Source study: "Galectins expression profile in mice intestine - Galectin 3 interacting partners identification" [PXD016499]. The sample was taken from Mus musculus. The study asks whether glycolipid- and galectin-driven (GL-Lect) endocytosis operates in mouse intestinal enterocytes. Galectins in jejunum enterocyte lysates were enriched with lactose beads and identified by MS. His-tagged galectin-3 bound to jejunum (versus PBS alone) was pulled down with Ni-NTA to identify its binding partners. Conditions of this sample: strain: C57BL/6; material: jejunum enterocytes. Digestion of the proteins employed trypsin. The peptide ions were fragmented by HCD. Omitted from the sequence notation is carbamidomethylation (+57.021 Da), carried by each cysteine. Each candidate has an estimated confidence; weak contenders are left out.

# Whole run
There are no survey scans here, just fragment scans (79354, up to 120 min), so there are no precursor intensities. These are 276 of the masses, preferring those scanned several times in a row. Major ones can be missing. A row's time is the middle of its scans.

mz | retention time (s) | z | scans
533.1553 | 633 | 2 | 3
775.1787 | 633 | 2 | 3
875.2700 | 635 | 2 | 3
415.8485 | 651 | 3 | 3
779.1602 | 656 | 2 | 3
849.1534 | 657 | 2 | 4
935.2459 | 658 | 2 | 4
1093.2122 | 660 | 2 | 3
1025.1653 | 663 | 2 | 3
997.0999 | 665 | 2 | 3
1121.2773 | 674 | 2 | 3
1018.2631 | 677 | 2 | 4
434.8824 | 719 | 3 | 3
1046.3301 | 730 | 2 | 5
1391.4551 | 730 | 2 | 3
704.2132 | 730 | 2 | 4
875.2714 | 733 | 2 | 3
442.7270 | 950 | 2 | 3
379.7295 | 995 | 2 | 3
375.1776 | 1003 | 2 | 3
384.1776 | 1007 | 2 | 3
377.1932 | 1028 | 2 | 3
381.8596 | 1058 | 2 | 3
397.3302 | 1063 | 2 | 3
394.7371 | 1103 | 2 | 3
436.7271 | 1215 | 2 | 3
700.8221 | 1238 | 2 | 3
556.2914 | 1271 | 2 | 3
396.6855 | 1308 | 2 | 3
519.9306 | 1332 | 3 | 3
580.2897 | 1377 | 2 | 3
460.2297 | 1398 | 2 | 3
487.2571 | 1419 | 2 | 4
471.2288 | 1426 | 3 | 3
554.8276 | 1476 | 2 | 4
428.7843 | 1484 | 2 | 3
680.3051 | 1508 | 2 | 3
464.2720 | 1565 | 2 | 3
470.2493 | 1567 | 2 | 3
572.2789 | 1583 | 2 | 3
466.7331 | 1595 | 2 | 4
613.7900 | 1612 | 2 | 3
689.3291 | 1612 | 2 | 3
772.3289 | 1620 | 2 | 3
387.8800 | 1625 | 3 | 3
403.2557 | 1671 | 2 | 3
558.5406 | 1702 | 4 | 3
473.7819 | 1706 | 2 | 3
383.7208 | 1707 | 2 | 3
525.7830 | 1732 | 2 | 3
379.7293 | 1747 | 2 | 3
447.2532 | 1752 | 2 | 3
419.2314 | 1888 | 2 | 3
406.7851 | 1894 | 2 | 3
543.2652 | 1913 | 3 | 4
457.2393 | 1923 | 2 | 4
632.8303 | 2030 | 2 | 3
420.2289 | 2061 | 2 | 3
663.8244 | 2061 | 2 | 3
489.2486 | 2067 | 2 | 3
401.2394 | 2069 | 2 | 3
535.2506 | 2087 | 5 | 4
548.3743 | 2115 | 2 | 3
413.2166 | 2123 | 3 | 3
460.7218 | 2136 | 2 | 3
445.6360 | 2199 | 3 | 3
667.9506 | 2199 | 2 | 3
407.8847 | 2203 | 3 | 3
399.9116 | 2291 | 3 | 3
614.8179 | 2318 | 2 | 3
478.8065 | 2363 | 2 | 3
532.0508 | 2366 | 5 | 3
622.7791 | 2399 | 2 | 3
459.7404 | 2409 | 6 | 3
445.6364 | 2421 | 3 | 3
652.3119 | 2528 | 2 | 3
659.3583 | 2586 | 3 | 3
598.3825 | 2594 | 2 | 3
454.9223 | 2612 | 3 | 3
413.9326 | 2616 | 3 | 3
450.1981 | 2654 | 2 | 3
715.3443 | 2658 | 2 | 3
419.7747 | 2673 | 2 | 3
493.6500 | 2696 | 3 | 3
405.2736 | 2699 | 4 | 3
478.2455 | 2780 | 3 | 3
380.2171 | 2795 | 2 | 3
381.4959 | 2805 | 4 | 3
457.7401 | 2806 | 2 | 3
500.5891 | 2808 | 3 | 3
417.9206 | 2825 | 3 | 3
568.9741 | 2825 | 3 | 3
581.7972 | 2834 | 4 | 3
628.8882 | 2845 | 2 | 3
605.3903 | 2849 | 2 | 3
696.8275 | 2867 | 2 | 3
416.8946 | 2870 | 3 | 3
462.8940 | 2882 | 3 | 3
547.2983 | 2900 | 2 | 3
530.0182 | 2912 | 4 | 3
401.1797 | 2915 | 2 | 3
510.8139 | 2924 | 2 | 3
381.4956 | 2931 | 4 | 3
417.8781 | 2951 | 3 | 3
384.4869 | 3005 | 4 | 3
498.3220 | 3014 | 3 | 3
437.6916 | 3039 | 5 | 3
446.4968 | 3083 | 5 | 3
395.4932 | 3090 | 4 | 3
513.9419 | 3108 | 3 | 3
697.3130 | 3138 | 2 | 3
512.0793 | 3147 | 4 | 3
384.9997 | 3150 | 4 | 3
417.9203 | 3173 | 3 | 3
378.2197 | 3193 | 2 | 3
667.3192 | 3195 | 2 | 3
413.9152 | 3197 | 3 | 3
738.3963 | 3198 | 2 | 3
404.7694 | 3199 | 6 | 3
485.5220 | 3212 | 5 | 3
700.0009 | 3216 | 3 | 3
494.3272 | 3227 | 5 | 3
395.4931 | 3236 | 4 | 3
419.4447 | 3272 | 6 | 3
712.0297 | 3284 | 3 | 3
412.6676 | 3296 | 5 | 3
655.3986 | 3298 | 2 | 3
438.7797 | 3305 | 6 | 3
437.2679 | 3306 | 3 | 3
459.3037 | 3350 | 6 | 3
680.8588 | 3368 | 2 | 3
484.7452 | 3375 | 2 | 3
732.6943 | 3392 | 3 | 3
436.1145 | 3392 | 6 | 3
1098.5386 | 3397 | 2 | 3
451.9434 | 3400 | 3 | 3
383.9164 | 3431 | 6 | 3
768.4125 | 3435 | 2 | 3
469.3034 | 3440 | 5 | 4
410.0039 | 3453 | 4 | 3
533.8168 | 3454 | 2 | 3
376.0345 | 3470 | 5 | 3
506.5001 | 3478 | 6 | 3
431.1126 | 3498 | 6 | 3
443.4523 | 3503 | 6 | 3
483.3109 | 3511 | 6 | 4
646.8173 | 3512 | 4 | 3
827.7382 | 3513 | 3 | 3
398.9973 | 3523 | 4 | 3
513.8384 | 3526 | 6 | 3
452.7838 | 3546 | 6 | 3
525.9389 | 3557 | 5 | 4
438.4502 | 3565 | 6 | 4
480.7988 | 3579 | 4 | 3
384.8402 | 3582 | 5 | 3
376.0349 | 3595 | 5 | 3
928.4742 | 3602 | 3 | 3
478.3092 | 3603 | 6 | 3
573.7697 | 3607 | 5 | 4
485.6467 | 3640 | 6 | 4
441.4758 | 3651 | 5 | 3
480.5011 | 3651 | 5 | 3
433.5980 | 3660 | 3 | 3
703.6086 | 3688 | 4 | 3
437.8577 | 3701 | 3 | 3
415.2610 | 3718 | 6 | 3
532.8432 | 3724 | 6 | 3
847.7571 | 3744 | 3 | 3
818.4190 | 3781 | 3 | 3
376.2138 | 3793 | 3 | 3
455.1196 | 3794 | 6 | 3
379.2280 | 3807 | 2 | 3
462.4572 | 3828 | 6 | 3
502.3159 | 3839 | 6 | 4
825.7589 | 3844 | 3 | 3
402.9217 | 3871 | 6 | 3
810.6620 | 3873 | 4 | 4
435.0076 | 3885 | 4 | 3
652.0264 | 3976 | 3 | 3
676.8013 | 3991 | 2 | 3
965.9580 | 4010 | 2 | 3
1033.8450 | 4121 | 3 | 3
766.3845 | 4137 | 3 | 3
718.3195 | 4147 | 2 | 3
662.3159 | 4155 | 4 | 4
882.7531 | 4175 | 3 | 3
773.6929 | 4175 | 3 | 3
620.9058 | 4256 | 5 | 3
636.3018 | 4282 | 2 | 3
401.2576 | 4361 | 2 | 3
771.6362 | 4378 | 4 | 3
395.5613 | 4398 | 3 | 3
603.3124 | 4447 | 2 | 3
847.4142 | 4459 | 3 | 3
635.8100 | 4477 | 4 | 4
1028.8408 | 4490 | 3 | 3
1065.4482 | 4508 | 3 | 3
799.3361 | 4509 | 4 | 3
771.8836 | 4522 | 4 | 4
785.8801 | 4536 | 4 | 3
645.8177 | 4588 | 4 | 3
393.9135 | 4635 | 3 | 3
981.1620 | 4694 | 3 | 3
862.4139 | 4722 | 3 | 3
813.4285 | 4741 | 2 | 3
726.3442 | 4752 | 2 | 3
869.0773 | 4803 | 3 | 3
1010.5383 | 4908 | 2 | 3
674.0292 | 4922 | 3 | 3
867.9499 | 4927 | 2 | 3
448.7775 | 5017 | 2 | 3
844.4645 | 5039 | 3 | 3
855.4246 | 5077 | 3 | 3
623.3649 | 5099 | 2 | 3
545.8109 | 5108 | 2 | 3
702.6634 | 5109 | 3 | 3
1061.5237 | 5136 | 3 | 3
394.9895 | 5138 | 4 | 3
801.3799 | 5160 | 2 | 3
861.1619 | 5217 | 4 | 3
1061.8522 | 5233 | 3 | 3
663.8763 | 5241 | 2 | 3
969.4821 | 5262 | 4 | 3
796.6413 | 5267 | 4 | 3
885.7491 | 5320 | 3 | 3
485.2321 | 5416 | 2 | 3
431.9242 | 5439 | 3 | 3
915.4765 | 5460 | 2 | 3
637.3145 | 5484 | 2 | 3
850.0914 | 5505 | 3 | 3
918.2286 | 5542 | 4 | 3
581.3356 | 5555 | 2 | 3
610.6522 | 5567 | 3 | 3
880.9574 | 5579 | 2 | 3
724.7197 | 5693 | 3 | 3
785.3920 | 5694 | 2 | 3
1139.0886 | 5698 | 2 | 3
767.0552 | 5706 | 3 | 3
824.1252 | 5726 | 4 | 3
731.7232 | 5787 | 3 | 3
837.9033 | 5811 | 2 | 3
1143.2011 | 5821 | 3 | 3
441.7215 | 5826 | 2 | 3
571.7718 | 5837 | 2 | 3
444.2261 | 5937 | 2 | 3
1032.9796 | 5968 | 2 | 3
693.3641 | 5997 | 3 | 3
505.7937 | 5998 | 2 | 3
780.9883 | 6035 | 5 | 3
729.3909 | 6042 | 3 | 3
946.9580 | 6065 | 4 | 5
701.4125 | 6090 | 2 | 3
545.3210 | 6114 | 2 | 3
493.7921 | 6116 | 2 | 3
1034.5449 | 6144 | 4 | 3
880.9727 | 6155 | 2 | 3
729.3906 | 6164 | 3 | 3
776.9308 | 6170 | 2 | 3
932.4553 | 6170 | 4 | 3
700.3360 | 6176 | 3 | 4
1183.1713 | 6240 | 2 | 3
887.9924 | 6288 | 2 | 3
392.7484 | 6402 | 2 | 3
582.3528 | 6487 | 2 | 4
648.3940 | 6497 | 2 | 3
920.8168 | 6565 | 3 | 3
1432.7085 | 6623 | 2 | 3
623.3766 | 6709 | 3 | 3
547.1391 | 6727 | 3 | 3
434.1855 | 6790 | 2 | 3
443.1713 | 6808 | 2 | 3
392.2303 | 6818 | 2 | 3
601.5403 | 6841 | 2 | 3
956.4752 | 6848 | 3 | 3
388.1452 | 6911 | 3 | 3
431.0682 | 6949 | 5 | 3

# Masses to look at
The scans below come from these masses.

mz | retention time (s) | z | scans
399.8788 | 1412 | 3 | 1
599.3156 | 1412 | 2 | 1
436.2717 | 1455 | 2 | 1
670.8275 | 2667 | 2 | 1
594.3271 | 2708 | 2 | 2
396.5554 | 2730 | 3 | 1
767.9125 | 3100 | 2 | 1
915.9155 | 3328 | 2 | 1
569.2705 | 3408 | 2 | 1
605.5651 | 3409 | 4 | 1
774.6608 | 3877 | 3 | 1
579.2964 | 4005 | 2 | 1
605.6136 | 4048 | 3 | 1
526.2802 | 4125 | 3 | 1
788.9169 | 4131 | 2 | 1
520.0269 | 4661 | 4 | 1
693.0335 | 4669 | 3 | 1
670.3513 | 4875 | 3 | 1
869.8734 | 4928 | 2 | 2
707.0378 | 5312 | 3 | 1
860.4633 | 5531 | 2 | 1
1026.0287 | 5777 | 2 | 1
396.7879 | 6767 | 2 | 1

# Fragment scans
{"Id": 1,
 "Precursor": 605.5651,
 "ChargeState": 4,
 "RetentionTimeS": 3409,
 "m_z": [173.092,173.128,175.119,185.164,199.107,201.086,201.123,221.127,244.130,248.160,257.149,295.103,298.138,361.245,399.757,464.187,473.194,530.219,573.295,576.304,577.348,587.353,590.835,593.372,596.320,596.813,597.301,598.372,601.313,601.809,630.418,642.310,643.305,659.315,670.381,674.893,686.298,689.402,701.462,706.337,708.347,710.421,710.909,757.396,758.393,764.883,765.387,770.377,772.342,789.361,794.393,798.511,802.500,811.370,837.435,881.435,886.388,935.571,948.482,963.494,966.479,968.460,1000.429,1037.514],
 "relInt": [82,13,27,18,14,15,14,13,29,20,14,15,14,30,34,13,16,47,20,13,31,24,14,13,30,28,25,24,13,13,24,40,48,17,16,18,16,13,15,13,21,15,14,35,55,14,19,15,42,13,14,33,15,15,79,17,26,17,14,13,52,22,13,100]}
Peak assignments: 248.16: y2 | 361.25: y3 | 399.76: y8 2+ | 530.22: b4 | 601.31: precursor-NH3 4+ | 630.42: y6 | 643.31: b5 | 674.89: y12 2+ | 686.30: b11 2+ | 701.46: y7 | 710.42: y13 2+ | 758.39: b20 3+ | 772.34: b6 | 798.51: y8 | 811.37: b13 2+ | 886.39: b7 | 935.57: y9 | 1000.43: b8
Best match: DREEIENNAYHIHPAGIVLTK
Estimated confidence: very strong
Alternative assignments: -

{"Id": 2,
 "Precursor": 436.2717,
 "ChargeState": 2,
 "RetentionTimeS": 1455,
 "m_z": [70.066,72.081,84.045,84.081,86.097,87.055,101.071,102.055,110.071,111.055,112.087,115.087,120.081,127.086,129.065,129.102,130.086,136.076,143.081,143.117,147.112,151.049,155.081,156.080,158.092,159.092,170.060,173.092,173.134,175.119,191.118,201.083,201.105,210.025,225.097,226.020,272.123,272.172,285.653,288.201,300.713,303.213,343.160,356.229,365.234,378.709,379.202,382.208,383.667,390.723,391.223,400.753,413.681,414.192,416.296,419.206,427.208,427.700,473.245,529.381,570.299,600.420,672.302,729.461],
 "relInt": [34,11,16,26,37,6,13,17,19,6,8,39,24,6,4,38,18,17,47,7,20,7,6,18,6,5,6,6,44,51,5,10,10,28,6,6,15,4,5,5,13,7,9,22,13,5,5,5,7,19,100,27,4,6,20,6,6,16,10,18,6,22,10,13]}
Peak assignments: 84.05: E-H2O immonium | 84.08: K-NH3 immonium | 86.10: L/I immonium | 102.06: E immonium | 112.09: R-NH3 immonium | 115.09: a2 | 143.08: b2 | 158.09: y1-NH3 | 175.12: y1 | 272.12: b3 | 300.71: y5 2+ | 303.21: y2 | 343.16: b4 | 356.23: y6-H2O 2+ | 365.23: y6 2+ | 400.75: y7 2+ | 416.30: y3 | 529.38: y4 | 600.42: y5 | 729.46: y6
Best match: AAEAILKR
Estimated confidence: very strong
Alternative assignments: -

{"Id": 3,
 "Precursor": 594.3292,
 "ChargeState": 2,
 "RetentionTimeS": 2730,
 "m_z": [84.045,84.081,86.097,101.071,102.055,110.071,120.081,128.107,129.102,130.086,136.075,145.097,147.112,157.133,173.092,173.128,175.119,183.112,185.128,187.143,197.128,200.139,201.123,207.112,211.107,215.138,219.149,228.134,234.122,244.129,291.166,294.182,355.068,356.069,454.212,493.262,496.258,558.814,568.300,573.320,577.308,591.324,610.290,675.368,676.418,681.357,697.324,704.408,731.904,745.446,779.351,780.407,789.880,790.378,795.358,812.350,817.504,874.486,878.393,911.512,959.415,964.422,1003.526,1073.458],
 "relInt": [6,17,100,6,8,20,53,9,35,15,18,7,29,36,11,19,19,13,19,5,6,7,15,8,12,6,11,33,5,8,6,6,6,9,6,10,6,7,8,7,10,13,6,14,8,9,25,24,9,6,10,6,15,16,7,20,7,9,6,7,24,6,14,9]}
Peak assignments: 84.05: E-H2O immonium | 84.08: K-NH3 immonium | 86.10: L/I immonium | 102.06: E immonium | 129.10: y1-H2O | 130.09: y1-NH3 | 147.11: y1 | 157.13: a2 | 185.13: b2 | 493.26: y8-H2O 2+ | 558.81: y9 2+ | 745.45: y6 | 874.49: y7 | 1003.53: y8
Best match: ALEEEVEKLK
Estimated confidence: very strong
Alternative assignments: -
Likely co-fragmented peptide: RVYATILNAGTNTDGSK (3+, m/z 594.31): 291.17: y3 | 591.32: b5 | 704.41: b6 | 779.35: y8

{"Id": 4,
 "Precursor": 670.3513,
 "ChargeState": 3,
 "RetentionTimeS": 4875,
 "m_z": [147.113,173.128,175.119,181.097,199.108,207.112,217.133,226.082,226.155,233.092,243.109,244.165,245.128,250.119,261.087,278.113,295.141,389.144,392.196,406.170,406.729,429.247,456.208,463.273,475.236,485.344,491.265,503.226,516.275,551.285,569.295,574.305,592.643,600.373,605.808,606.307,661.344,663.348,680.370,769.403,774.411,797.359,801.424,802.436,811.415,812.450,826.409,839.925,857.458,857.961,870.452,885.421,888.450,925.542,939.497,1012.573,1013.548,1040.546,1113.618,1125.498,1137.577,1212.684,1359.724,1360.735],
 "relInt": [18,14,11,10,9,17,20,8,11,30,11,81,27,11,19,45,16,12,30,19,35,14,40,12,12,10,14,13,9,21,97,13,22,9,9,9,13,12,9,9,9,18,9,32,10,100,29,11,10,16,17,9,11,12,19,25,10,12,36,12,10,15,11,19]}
Peak assignments: 147.11: y1 | 217.13: PF-CO internal | 226.16: y2-H2O | 243.11: NQ internal | 244.17: y2 | 245.13: PF internal | 250.12: a2 | 261.09: b2-NH3 | 278.11: b2 | 295.14: FF internal | 389.14: b3-NH3 | 392.20: PFF internal | 406.17: b3 | 406.73: y7 2+ | 456.21: PDDK internal | 463.27: y8 2+ | 485.34: y4 | 491.27: PFFV internal | 503.23: b4 | 569.30: PDDKI internal | 600.37: y5 | 680.37: y12 2+ | 797.36: b6 | 802.44: y14 2+ | 812.45: y7 | 857.46: y15-H2O 2+ | 857.96: y15-NH3 2+ | 925.54: y8 | 1012.57: y9 | 1113.62: y10 | 1212.68: y11
Best match: YNQPFFVTSLPDDKIPK
Estimated confidence: very strong
Alternative assignments: -
Likely co-fragmented peptide: GFPTIYFSPANK (2+, m/z 671.35): 429.25: y4 | 516.28: y5 | 663.35: y6 | 826.41: b7 | 939.50: y8 | 1040.55: y9

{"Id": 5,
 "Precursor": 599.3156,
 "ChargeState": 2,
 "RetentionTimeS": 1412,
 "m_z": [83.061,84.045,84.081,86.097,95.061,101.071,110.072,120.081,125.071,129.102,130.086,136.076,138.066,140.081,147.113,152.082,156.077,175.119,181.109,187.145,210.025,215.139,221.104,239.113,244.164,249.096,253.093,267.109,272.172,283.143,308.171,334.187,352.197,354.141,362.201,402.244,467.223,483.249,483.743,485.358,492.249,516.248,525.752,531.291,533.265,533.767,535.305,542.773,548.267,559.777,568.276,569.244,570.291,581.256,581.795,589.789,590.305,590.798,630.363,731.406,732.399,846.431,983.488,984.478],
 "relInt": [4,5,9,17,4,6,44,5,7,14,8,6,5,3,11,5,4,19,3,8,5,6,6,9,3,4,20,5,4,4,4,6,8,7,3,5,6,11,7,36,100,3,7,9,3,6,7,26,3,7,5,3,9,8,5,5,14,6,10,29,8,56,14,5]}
Peak assignments: 84.05: E-H2O immonium | 86.10: L/I immonium | 101.07: Q immonium | 110.07: H immonium | 175.12: y1 | 187.15: a2 | 215.14: b2 | 221.10: TH-H2O internal | 239.11: TH internal | 253.09: HD internal | 334.19: b3-H2O | 352.20: b3 | 354.14: THD internal | 402.24: y3 | 467.22: b4 | 483.25: y8-H2O 2+ | 483.74: y8-NH3 2+ | 492.25: y8 2+ | 531.29: y4 | 533.77: y9-H2O 2+ | 542.77: y9 2+ | 568.28: b5 | 590.31: precursor-H2O 2+ | 590.80: precursor-NH3 2+ | 630.36: y5 | 731.41: y6 | 846.43: y7 | 983.49: y8
Best match: LTHDTVEQVR
Estimated confidence: very strong
Alternative assignments: -

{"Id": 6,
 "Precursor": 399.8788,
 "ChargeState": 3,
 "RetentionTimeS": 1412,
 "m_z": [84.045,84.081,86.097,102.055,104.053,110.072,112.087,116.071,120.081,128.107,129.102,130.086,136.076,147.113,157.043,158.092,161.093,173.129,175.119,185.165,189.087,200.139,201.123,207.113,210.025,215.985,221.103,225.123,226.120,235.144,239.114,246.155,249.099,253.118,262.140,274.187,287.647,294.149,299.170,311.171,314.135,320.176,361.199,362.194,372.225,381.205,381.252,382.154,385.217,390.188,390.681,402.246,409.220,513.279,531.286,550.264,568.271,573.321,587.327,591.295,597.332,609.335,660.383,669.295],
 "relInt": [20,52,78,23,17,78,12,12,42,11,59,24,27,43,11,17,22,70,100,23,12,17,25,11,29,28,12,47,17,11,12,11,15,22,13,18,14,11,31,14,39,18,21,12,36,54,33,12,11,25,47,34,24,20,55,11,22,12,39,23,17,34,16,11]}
Same neutral mass as scan 5, in a different charge state and at about the same time. Recurring here: that scan's b5, y1, y3 and y4.
Peak assignments: 84.05: E-H2O immonium | 86.10: L/I immonium | 102.06: E immonium | 110.07: H immonium | 112.09: R-NH3 immonium | 158.09: y1-NH3 | 175.12: y1 | 274.19: y2 | 385.22: y3-NH3 | 402.25: y3 | 513.28: y4-H2O | 531.29: y4 | 550.26: b5-H2O | 568.27: b5
Best match: LTHDTVEQVR
Estimated confidence: very strong
Alternative assignments: -

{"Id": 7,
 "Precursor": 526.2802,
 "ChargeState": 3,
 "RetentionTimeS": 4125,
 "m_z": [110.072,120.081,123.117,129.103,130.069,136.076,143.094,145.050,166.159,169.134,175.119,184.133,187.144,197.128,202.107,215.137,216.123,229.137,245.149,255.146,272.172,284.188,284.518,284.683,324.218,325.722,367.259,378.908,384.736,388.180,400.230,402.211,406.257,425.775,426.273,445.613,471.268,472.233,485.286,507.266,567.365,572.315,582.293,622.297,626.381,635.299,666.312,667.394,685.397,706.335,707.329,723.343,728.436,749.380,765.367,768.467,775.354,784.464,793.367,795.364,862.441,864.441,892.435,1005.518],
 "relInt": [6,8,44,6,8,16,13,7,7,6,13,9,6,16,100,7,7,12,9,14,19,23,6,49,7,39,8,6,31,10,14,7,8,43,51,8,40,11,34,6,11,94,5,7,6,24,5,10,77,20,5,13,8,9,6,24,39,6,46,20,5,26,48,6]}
Peak assignments: 136.08: Y immonium | 175.12: y1 | 187.14: LT-CO internal | 197.13: LT-H2O internal | 215.14: LT internal | 255.15: y2-NH3 | 272.17: y2 | 388.18: b6-H2O 2+ | 400.23: y3 | 471.27: y4 | 472.23: b3 | 572.32: y5 | 635.30: b4 | 667.39: y6-H2O | 685.40: y6 | 706.34: b5 | 765.37: a6 | 775.35: b6-H2O | 784.46: y7 | 793.37: b6 | 864.44: a7 | 892.44: b7 | 1005.52: b8
Best match: (ac)-RCLYASVLTAQPR
Estimated confidence: moderate
Alternative assignments: -

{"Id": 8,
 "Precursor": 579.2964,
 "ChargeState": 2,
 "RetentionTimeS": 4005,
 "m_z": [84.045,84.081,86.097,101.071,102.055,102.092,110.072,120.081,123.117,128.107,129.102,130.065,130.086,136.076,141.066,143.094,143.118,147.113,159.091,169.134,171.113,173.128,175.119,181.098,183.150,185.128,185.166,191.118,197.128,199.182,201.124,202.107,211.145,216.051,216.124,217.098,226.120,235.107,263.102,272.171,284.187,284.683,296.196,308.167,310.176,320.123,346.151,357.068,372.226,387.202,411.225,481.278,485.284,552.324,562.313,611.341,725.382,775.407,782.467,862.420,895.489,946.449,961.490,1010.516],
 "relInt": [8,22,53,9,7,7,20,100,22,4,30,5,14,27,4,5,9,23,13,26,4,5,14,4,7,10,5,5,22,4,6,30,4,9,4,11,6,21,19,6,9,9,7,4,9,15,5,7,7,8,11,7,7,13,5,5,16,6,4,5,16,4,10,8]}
Peak assignments: 84.08: K-NH3 immonium | 86.10: L/I immonium | 120.08: F immonium | 129.10: y1-H2O | 130.09: y1-NH3 | 136.08: Y immonium | 143.12: GL-CO internal | 147.11: y1 | 171.11: GL internal | 173.13: SL-CO internal | 201.12: SL internal | 235.11: a2 | 263.10: b2 | 310.18: y2 | 320.12: b3 | 411.23: y3 | 611.34: y5 | 725.38: y6 | 895.49: y8 | 1010.52: y9
Best match: FDGLNSLTYK
Estimated confidence: very strong
Alternative assignments: -

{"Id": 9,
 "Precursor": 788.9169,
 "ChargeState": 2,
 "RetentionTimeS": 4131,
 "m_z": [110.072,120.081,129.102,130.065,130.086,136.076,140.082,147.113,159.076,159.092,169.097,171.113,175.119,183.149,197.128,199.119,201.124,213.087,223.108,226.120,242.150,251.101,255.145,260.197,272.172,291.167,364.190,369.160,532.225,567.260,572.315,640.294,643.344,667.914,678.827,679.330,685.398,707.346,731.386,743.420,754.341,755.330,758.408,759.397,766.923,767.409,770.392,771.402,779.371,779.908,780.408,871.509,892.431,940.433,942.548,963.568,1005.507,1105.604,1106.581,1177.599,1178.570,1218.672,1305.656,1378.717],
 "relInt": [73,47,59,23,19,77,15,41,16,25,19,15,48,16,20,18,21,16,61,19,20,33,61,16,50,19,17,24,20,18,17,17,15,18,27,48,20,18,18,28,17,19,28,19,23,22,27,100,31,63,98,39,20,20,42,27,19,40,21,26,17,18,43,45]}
Peak assignments: 136.08: Y immonium | 175.12: y1 | 199.12: b1 | 255.15: y2-NH3 | 272.17: y2 | 572.32: y5 | 685.40: y6 | 779.91: precursor-H2O 2+ | 780.41: precursor-NH3 2+ | 871.51: y8 | 892.43: b7 | 942.55: y9 | 1005.51: b8 | 1105.60: y10 | 1106.58: b9 | 1177.60: b10 | 1218.67: y11 | 1305.66: b11 | 1378.72: y12
Best match: (ac)-RCLYASVLTAQPR
Estimated confidence: strong
Alternative assignments: -

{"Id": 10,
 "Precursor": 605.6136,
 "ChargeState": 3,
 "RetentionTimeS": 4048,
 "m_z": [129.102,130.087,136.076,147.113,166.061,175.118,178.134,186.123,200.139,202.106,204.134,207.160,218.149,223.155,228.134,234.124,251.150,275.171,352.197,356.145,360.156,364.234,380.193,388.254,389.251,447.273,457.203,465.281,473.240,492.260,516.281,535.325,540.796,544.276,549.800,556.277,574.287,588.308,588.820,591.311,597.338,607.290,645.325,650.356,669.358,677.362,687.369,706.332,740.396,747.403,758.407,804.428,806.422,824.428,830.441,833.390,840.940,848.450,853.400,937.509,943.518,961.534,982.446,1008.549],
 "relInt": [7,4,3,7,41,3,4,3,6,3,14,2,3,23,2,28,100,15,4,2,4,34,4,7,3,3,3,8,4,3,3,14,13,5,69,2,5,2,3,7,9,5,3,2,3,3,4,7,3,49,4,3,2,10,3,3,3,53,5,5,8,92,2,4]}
Peak assignments: 175.12: y1 | 186.12: y3-H2O 2+ | 389.25: y3 | 574.29: y5-NH3 | 591.31: y5 | 607.29: b5 | 706.33: y6 | 833.39: b7 | 853.40: y7 | 982.45: y8
Best match: KFAMEPEEFDSDTLR
Estimated confidence: strong
Alternative assignments: -
Likely co-fragmented peptide: IHLTPDFLAGK (2+, m/z 606.34): 147.11: y1 | 204.13: y2 | 251.15: b2 | 275.17: y3 | 364.23: b3 | 388.25: y4 | 465.28: b4 | 535.33: y5 | 677.36: b6 | 747.40: y7 | 824.43: b7 | 848.45: y8 | 937.51: b8 | 961.53: y9 | 1008.55: b9

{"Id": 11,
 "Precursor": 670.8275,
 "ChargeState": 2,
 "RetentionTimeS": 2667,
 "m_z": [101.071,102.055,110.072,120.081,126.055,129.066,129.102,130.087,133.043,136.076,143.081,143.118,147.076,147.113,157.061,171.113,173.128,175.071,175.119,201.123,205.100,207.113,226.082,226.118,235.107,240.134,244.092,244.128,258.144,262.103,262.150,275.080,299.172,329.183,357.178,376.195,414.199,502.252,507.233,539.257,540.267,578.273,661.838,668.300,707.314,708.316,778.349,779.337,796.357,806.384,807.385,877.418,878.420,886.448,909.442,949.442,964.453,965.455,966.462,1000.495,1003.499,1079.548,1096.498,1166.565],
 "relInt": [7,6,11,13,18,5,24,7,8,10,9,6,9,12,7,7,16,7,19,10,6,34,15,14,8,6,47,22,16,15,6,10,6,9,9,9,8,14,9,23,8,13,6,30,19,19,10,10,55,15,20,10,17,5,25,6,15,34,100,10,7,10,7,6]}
Peak assignments: 101.07: Q immonium | 102.06: E immonium | 136.08: Y immonium | 143.12: LG-CO internal | 147.08: a2 | 157.06: b2-H2O | 171.11: LG internal | 173.13: SL-CO internal | 175.07: b2 | 175.12: y1 | 201.12: SL internal | 240.13: SLG-H2O internal | 244.09: b3-H2O | 258.14: SLG internal | 262.10: b3 | 262.15: y2 | 299.17: GLQ internal | 357.18: b4-H2O | 376.20: y3 | 414.20: b5-H2O | 539.26: y4 | 668.30: y5 | 778.35: y6-H2O | 779.34: y6-NH3 | 796.36: y6 | 909.44: y7 | 949.44: y8-NH3 | 965.46: b9 | 966.46: y8 | 1079.55: y9
Best match: SSSLGLQEYNSR
Estimated confidence: very strong
Alternative assignments: -

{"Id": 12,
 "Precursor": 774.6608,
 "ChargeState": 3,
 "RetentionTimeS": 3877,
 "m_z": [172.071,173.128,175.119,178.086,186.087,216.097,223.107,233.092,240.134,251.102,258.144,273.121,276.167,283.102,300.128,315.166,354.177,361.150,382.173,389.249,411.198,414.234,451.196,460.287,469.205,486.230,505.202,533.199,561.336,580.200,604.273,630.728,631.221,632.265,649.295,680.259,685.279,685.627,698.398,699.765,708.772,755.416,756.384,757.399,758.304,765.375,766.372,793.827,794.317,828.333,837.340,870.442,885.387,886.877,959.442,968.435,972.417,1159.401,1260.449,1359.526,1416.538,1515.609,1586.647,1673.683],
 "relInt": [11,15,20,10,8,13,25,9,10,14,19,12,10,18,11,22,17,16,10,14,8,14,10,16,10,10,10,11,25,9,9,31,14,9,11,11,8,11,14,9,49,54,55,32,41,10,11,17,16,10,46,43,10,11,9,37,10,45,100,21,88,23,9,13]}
Peak assignments: nothing assigned
Best match: no reliable match

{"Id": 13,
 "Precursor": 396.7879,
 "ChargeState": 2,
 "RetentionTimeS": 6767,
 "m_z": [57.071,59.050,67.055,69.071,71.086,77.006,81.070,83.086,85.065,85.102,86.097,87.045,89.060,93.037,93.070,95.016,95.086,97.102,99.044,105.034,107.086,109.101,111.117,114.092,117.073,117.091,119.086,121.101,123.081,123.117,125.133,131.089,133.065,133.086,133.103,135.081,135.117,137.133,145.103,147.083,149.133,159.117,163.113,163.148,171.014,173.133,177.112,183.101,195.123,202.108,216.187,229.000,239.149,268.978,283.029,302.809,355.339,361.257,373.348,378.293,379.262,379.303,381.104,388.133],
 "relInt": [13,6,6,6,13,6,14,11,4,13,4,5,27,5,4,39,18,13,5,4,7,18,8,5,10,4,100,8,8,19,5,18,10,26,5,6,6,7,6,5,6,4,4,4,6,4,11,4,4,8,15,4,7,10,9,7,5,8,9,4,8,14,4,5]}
Peak assignments: nothing assigned
Best match: unknown

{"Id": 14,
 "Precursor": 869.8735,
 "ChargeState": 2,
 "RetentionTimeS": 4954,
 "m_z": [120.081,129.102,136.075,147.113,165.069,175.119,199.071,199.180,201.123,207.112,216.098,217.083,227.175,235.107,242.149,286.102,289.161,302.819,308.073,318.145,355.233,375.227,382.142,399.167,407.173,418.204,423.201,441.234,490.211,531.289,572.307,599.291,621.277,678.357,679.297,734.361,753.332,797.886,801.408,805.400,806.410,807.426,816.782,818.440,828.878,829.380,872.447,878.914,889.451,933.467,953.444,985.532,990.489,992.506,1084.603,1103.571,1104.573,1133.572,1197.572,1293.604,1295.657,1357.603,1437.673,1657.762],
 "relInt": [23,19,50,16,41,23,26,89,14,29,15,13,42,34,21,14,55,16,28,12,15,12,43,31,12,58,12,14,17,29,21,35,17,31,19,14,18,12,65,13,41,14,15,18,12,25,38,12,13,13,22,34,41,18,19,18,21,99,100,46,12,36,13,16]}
Peak assignments: 120.08: F immonium | 136.08: Y immonium | 175.12: y1 | 207.11: a2 | 235.11: b2 | 289.16: y3 | 318.15: b3-CH4SO | 382.14: b3 | 418.20: y4 | 531.29: y5 | 599.29: y10 2+ | 678.36: y6 | 679.30: y11 2+ | 806.41: y7 | 889.45: y8-CH4SO | 953.44: y8 | 1133.57: y10-CH4SO | 1197.57: y10 | 1293.60: y11-CH4SO | 1357.60: y11
Best match: AYM(ox)CPFM(ox)QFIEGGR
Estimated confidence: very strong
Alternative assignments: -

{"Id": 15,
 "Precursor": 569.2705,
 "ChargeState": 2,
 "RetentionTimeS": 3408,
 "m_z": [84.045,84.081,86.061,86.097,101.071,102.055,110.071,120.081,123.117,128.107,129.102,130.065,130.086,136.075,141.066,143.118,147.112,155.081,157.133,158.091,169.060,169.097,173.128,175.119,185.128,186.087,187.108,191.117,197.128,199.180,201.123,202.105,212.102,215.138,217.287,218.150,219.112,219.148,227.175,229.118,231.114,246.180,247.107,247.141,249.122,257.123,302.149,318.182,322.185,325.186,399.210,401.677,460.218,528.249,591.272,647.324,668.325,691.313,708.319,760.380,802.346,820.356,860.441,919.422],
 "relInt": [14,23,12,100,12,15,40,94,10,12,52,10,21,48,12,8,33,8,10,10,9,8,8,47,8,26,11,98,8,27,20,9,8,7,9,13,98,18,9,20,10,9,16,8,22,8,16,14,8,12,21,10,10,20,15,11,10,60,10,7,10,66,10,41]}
Peak assignments: 84.05: E-H2O immonium | 102.06: E immonium | 110.07: H immonium | 120.08: F immonium | 136.08: Y immonium | 158.09: y1-NH3 | 175.12: y1 | 191.12: a2 | 201.12: VE-CO internal | 219.11: b2 | 219.15: FV-CO internal | 229.12: VE internal | 247.14: FV internal | 318.18: b3 | 399.21: y3 | 401.68: y6-H2O 2+ | 460.22: y7 2+ | 528.25: y4 | 691.31: y5 | 802.35: y6-H2O | 820.36: y6 | 919.42: y7
Best match: AFVEYESHR
Estimated confidence: very strong
Alternative assignments: -

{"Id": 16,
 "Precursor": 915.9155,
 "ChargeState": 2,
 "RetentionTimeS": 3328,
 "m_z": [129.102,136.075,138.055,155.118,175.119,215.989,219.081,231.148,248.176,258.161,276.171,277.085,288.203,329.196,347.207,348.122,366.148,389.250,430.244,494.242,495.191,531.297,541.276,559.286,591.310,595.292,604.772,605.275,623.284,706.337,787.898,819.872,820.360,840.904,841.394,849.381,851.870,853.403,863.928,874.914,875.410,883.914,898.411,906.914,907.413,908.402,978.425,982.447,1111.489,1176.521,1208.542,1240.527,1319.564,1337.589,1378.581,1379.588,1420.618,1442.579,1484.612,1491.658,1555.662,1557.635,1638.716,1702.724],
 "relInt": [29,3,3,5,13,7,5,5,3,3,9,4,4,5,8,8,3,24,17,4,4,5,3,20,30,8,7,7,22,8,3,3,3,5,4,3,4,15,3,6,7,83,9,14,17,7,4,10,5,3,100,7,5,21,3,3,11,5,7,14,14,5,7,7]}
Against scan 10, the neutral mass is about 16.00 Da heavier. Shared peaks include that scan's y1, y3, y5, y6, y7 and y8. Shifted by that mass: scan 10's b5 to 623.28, b7 to 849.38.
Peak assignments: 175.12: y1 | 219.08: AM(ox) internal | 248.18: a2 | 258.16: b2-H2O | 276.17: b2 | 277.09: M(ox)E internal | 288.20: y2 | 329.20: b3-H2O | 347.21: b3 | 348.12: AM(ox)E internal | 366.15: FAM(ox) internal | 389.25: y3 | 430.24: b4-CH4SO | 494.24: b4 | 495.19: FAM(ox)E internal | 559.29: b5-CH4SO | 591.31: y5 | 595.29: a5 | 604.77: y10 2+ | 605.28: b5-H2O | 623.28: b5 | 706.34: y6 | 819.87: y14-CH4SO 2+ | 849.38: b7 | 851.87: y14 2+ | 853.40: y7 | 883.91: precursor-CH4SO 2+ | 906.91: precursor-H2O 2+ | 907.41: precursor-H2O 2+ isotope | 978.43: b8 | 982.45: y8 | 1111.49: y9 | 1176.52: b10-CH4SO | 1208.54: y10 | 1240.53: b10 | 1319.56: y11-H2O | 1337.59: y11 | 1378.58: b12-CH4SO | 1379.59: b12-CH4SO isotope | 1420.62: y12-CH4SO | 1442.58: b12 | 1484.61: y12 | 1491.66: y13-CH4SO | 1555.66: y13 | 1702.72: y14
Best match: KFAM(ox)EPEEFDSDTLR
Estimated confidence: very strong
Alternative assignments: -

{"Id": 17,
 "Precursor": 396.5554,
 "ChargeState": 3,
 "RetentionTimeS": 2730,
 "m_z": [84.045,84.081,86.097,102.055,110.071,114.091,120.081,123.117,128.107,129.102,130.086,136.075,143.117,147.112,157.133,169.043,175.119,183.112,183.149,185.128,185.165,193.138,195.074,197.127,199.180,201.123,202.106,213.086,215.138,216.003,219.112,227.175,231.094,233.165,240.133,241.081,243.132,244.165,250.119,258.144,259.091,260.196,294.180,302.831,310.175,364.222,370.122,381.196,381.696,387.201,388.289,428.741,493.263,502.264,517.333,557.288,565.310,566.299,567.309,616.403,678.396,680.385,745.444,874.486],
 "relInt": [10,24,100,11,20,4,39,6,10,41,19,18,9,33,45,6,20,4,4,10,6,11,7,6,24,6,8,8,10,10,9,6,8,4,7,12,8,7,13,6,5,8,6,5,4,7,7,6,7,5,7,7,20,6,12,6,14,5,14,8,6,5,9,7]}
The same neutral mass as scan 3, at another charge and at about the same time. The peaks in common include that scan's b2, y1, y6 and y7.
Peak assignments: 84.05: E-H2O immonium | 84.08: K-NH3 immonium | 86.10: L/I immonium | 102.06: E immonium | 129.10: y1-H2O | 130.09: y1-NH3 | 147.11: y1 | 157.13: a2 | 185.13: b2 | 260.20: y2 | 364.22: y6-H2O 2+ | 388.29: y3 | 428.74: y7-H2O 2+ | 493.26: y8-H2O 2+ | 502.26: y8 2+ | 517.33: y4 | 616.40: y5 | 745.44: y6 | 874.49: y7
Best match: ALEEEVEKLK
Estimated confidence: very strong
Alternative assignments: -

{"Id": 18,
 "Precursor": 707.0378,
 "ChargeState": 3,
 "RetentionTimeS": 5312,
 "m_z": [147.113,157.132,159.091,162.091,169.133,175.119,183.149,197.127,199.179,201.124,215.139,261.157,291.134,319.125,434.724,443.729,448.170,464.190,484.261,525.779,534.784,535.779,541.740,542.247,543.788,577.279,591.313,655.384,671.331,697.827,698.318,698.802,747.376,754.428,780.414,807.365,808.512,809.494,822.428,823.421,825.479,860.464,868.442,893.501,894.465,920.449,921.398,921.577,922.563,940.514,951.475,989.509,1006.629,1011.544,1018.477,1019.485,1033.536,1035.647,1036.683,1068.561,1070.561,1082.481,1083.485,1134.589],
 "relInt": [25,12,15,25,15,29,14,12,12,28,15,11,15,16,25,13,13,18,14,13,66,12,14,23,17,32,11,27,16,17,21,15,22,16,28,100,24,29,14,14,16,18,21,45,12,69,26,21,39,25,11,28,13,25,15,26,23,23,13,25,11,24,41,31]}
Peak assignments: nothing assigned
Best match: no confident match

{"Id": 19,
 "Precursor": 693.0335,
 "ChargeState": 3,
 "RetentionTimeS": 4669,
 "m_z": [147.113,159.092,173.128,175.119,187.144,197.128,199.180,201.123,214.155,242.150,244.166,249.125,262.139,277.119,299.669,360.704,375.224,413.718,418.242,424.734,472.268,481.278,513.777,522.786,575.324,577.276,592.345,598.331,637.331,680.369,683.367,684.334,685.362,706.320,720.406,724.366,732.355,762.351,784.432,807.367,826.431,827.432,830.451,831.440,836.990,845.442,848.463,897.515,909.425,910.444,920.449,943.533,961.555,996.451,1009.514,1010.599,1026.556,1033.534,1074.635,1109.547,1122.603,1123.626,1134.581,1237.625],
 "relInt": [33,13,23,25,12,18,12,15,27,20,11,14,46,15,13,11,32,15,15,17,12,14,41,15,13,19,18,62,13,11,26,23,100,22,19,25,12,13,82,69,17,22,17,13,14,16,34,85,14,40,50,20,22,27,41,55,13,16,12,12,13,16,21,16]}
Peak assignments: 175.12: y1 | 413.72: b8-H2O 2+ | 513.78: b10-H2O 2+ | 522.79: b10 2+ | 577.28: y4 | 706.32: y5 | 807.37: y6 | 826.43: b8-H2O | 920.45: y7 | 1026.56: b10-H2O | 1033.53: y8 | 1134.58: y9
Best match: HHGIQLGTVTLITELCER
Estimated confidence: strong
Alternative assignments: -

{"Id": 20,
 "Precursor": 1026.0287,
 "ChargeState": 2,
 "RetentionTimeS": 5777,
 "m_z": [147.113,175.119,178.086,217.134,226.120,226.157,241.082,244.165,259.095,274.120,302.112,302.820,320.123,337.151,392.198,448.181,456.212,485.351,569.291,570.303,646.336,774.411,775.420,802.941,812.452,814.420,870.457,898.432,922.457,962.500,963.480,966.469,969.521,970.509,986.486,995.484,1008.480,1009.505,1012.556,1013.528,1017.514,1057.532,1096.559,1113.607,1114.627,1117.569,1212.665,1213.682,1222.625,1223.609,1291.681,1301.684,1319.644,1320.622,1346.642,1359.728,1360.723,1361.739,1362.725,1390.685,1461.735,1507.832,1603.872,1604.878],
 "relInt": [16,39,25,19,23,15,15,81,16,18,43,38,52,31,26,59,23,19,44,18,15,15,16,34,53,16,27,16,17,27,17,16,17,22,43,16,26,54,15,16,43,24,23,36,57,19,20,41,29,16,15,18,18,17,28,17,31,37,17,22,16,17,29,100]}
Relative to scan 4, this peptide measures about 42.01 Da heavier. The peaks in common include scan 4's y1, y2, y4, y7, y9, y10 and y11. Shifted by that mass: scan 4's b2 to 320.12, b3 to 448.18.
Peak assignments: 147.11: y1 | 178.09: a1 | 244.17: y2 | 302.11: b2-H2O | 320.12: b2 | 392.20: PFF internal | 448.18: b3 | 485.35: y4 | 569.29: PDDKI internal | 812.45: y7 | 1012.56: y9 | 1017.51: precursor-NH3 2+ | 1113.61: y10 | 1212.67: y11 | 1319.64: b11-NH3 | 1359.73: y12 | 1603.87: y14
Best match: (ac)-YNQPFFVTSLPDDKIPK
Estimated confidence: strong
Alternative assignments: -

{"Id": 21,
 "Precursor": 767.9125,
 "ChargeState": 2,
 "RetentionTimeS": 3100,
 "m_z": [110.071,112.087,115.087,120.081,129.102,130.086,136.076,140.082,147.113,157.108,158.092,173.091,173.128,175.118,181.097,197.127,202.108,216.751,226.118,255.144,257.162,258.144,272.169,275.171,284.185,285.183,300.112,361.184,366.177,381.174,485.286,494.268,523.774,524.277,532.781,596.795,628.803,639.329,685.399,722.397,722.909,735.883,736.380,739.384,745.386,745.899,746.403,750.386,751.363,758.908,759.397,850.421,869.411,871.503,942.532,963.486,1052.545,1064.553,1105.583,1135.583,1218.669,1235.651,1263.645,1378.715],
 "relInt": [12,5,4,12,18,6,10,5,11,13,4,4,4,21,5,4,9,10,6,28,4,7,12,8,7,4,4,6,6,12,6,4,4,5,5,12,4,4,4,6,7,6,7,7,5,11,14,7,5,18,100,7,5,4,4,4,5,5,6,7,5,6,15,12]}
Relative to scan 9, this peptide measures about 42.01 Da lighter. The peaks in common include that scan's y1, y2, y6, y8, y9, y10, y11 and y12. Moved by the same mass: that scan's b7 to 850.42, b9 to 1064.55, b10 to 1135.58, b11 to 1263.65.
Peak assignments: 112.09: R-NH3 immonium | 136.08: Y immonium | 157.11: y1-H2O | 158.09: y1-NH3 | 173.09: TA internal | 175.12: y1 | 226.12: QP internal | 255.14: y2-NH3 | 258.14: ASV internal | 272.17: y2 | 300.11: b2-NH3 | 523.77: b9-H2O 2+ | 524.28: b9-NH3 2+ | 532.78: b9 2+ | 685.40: y6 | 751.36: b6 | 758.91: precursor-H2O 2+ | 759.40: precursor-NH3 2+ | 850.42: b7 | 871.50: y8 | 942.53: y9 | 1064.55: b9 | 1105.58: y10 | 1135.58: b10 | 1218.67: y11 | 1235.65: a11 | 1263.65: b11 | 1378.72: y12
Best match: RCLYASVLTAQPR
Estimated confidence: very strong
Alternative assignments: -

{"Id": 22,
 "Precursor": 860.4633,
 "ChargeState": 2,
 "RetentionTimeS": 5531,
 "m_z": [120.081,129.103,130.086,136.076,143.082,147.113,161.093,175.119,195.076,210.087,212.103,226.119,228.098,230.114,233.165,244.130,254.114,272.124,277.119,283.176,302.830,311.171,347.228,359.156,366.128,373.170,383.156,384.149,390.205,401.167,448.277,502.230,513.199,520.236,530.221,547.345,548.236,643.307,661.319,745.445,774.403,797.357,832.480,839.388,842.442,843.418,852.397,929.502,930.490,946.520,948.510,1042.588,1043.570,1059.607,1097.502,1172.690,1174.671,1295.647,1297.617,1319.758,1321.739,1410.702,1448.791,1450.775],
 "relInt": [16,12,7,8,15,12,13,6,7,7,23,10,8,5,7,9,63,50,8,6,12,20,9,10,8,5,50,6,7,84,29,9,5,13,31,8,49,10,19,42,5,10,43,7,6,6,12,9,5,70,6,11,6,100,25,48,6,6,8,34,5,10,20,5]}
Peak assignments: 120.08: F immonium | 129.10: y1-H2O | 130.09: y1-NH3 | 147.11: y1 | 244.13: a2 | 254.11: b2-H2O | 272.12: b2 | 277.12: EF internal | 347.23: y3 | 373.17: a3 | 383.16: b3-H2O | 390.21: EFI internal | 401.17: b3 | 448.28: y4 | 530.22: b4-H2O | 547.35: y5 | 548.24: b4 | 643.31: b5-H2O | 661.32: b5 | 745.45: y7 | 774.40: b6 | 832.48: y8 | 929.50: y9-NH3 | 946.52: y9 | 1059.61: y10 | 1172.69: y11 | 1319.76: y12 | 1448.79: y13
Best match: (ac)-TQEFILNSPTVTSIK
Estimated confidence: strong
Alternative assignments: -

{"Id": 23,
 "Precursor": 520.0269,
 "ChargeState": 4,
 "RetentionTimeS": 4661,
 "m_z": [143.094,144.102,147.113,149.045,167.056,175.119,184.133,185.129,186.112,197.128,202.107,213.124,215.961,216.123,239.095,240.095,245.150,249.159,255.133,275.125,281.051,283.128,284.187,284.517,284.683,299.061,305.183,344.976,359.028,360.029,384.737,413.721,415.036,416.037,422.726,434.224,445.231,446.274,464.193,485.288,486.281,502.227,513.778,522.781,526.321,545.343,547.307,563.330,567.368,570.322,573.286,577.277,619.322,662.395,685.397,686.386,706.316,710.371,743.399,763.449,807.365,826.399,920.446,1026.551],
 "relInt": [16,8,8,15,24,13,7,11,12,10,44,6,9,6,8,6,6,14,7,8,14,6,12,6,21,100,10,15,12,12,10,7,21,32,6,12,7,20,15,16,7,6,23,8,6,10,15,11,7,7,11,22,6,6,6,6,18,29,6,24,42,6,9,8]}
The same neutral mass as scan 19, at another charge and at about the same time. The peaks in common include that scan's b10 2+, y1, y4, y5, y6 and y7.
Peak assignments: 175.12: y1 | 275.13: b2 | 413.72: b8-H2O 2+ | 422.73: b8 2+ | 445.23: b4 | 464.19: y3 | 513.78: b10-H2O 2+ | 522.78: b10 2+ | 570.32: b11-H2O 2+ | 573.29: b5 | 577.28: y4 | 706.32: y5 | 743.40: b7 | 807.37: y6 | 920.45: y7 | 1026.55: b10-H2O
Best match: HHGIQLGTVTLITELCER
Estimated confidence: very strong
Alternative assignments: -

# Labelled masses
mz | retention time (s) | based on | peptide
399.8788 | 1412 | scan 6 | LTHDTVEQVR
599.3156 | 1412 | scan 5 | LTHDTVEQVR
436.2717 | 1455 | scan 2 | AAEAILKR
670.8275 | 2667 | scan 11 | SSSLGLQEYNSR
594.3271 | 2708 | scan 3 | ALEEEVEKLK
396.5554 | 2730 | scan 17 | ALEEEVEKLK
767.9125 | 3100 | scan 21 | RCLYASVLTAQPR
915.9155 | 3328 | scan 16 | KFAM(ox)EPEEFDSDTLR
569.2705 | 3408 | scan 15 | AFVEYESHR
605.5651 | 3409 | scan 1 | DREEIENNAYHIHPAGIVLTK
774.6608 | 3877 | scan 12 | unassigned
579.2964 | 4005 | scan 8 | FDGLNSLTYK
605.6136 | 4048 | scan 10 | KFAMEPEEFDSDTLR
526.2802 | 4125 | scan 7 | (ac)-RCLYASVLTAQPR (uncertain)
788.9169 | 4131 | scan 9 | (ac)-RCLYASVLTAQPR
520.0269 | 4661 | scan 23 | HHGIQLGTVTLITELCER
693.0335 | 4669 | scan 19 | HHGIQLGTVTLITELCER
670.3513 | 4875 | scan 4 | YNQPFFVTSLPDDKIPK
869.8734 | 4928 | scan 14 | AYM(ox)CPFM(ox)QFIEGGR
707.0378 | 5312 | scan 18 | unassigned
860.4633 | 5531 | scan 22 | (ac)-TQEFILNSPTVTSIK
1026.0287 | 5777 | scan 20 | (ac)-YNQPFFVTSLPDDKIPK
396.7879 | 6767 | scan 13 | unassigned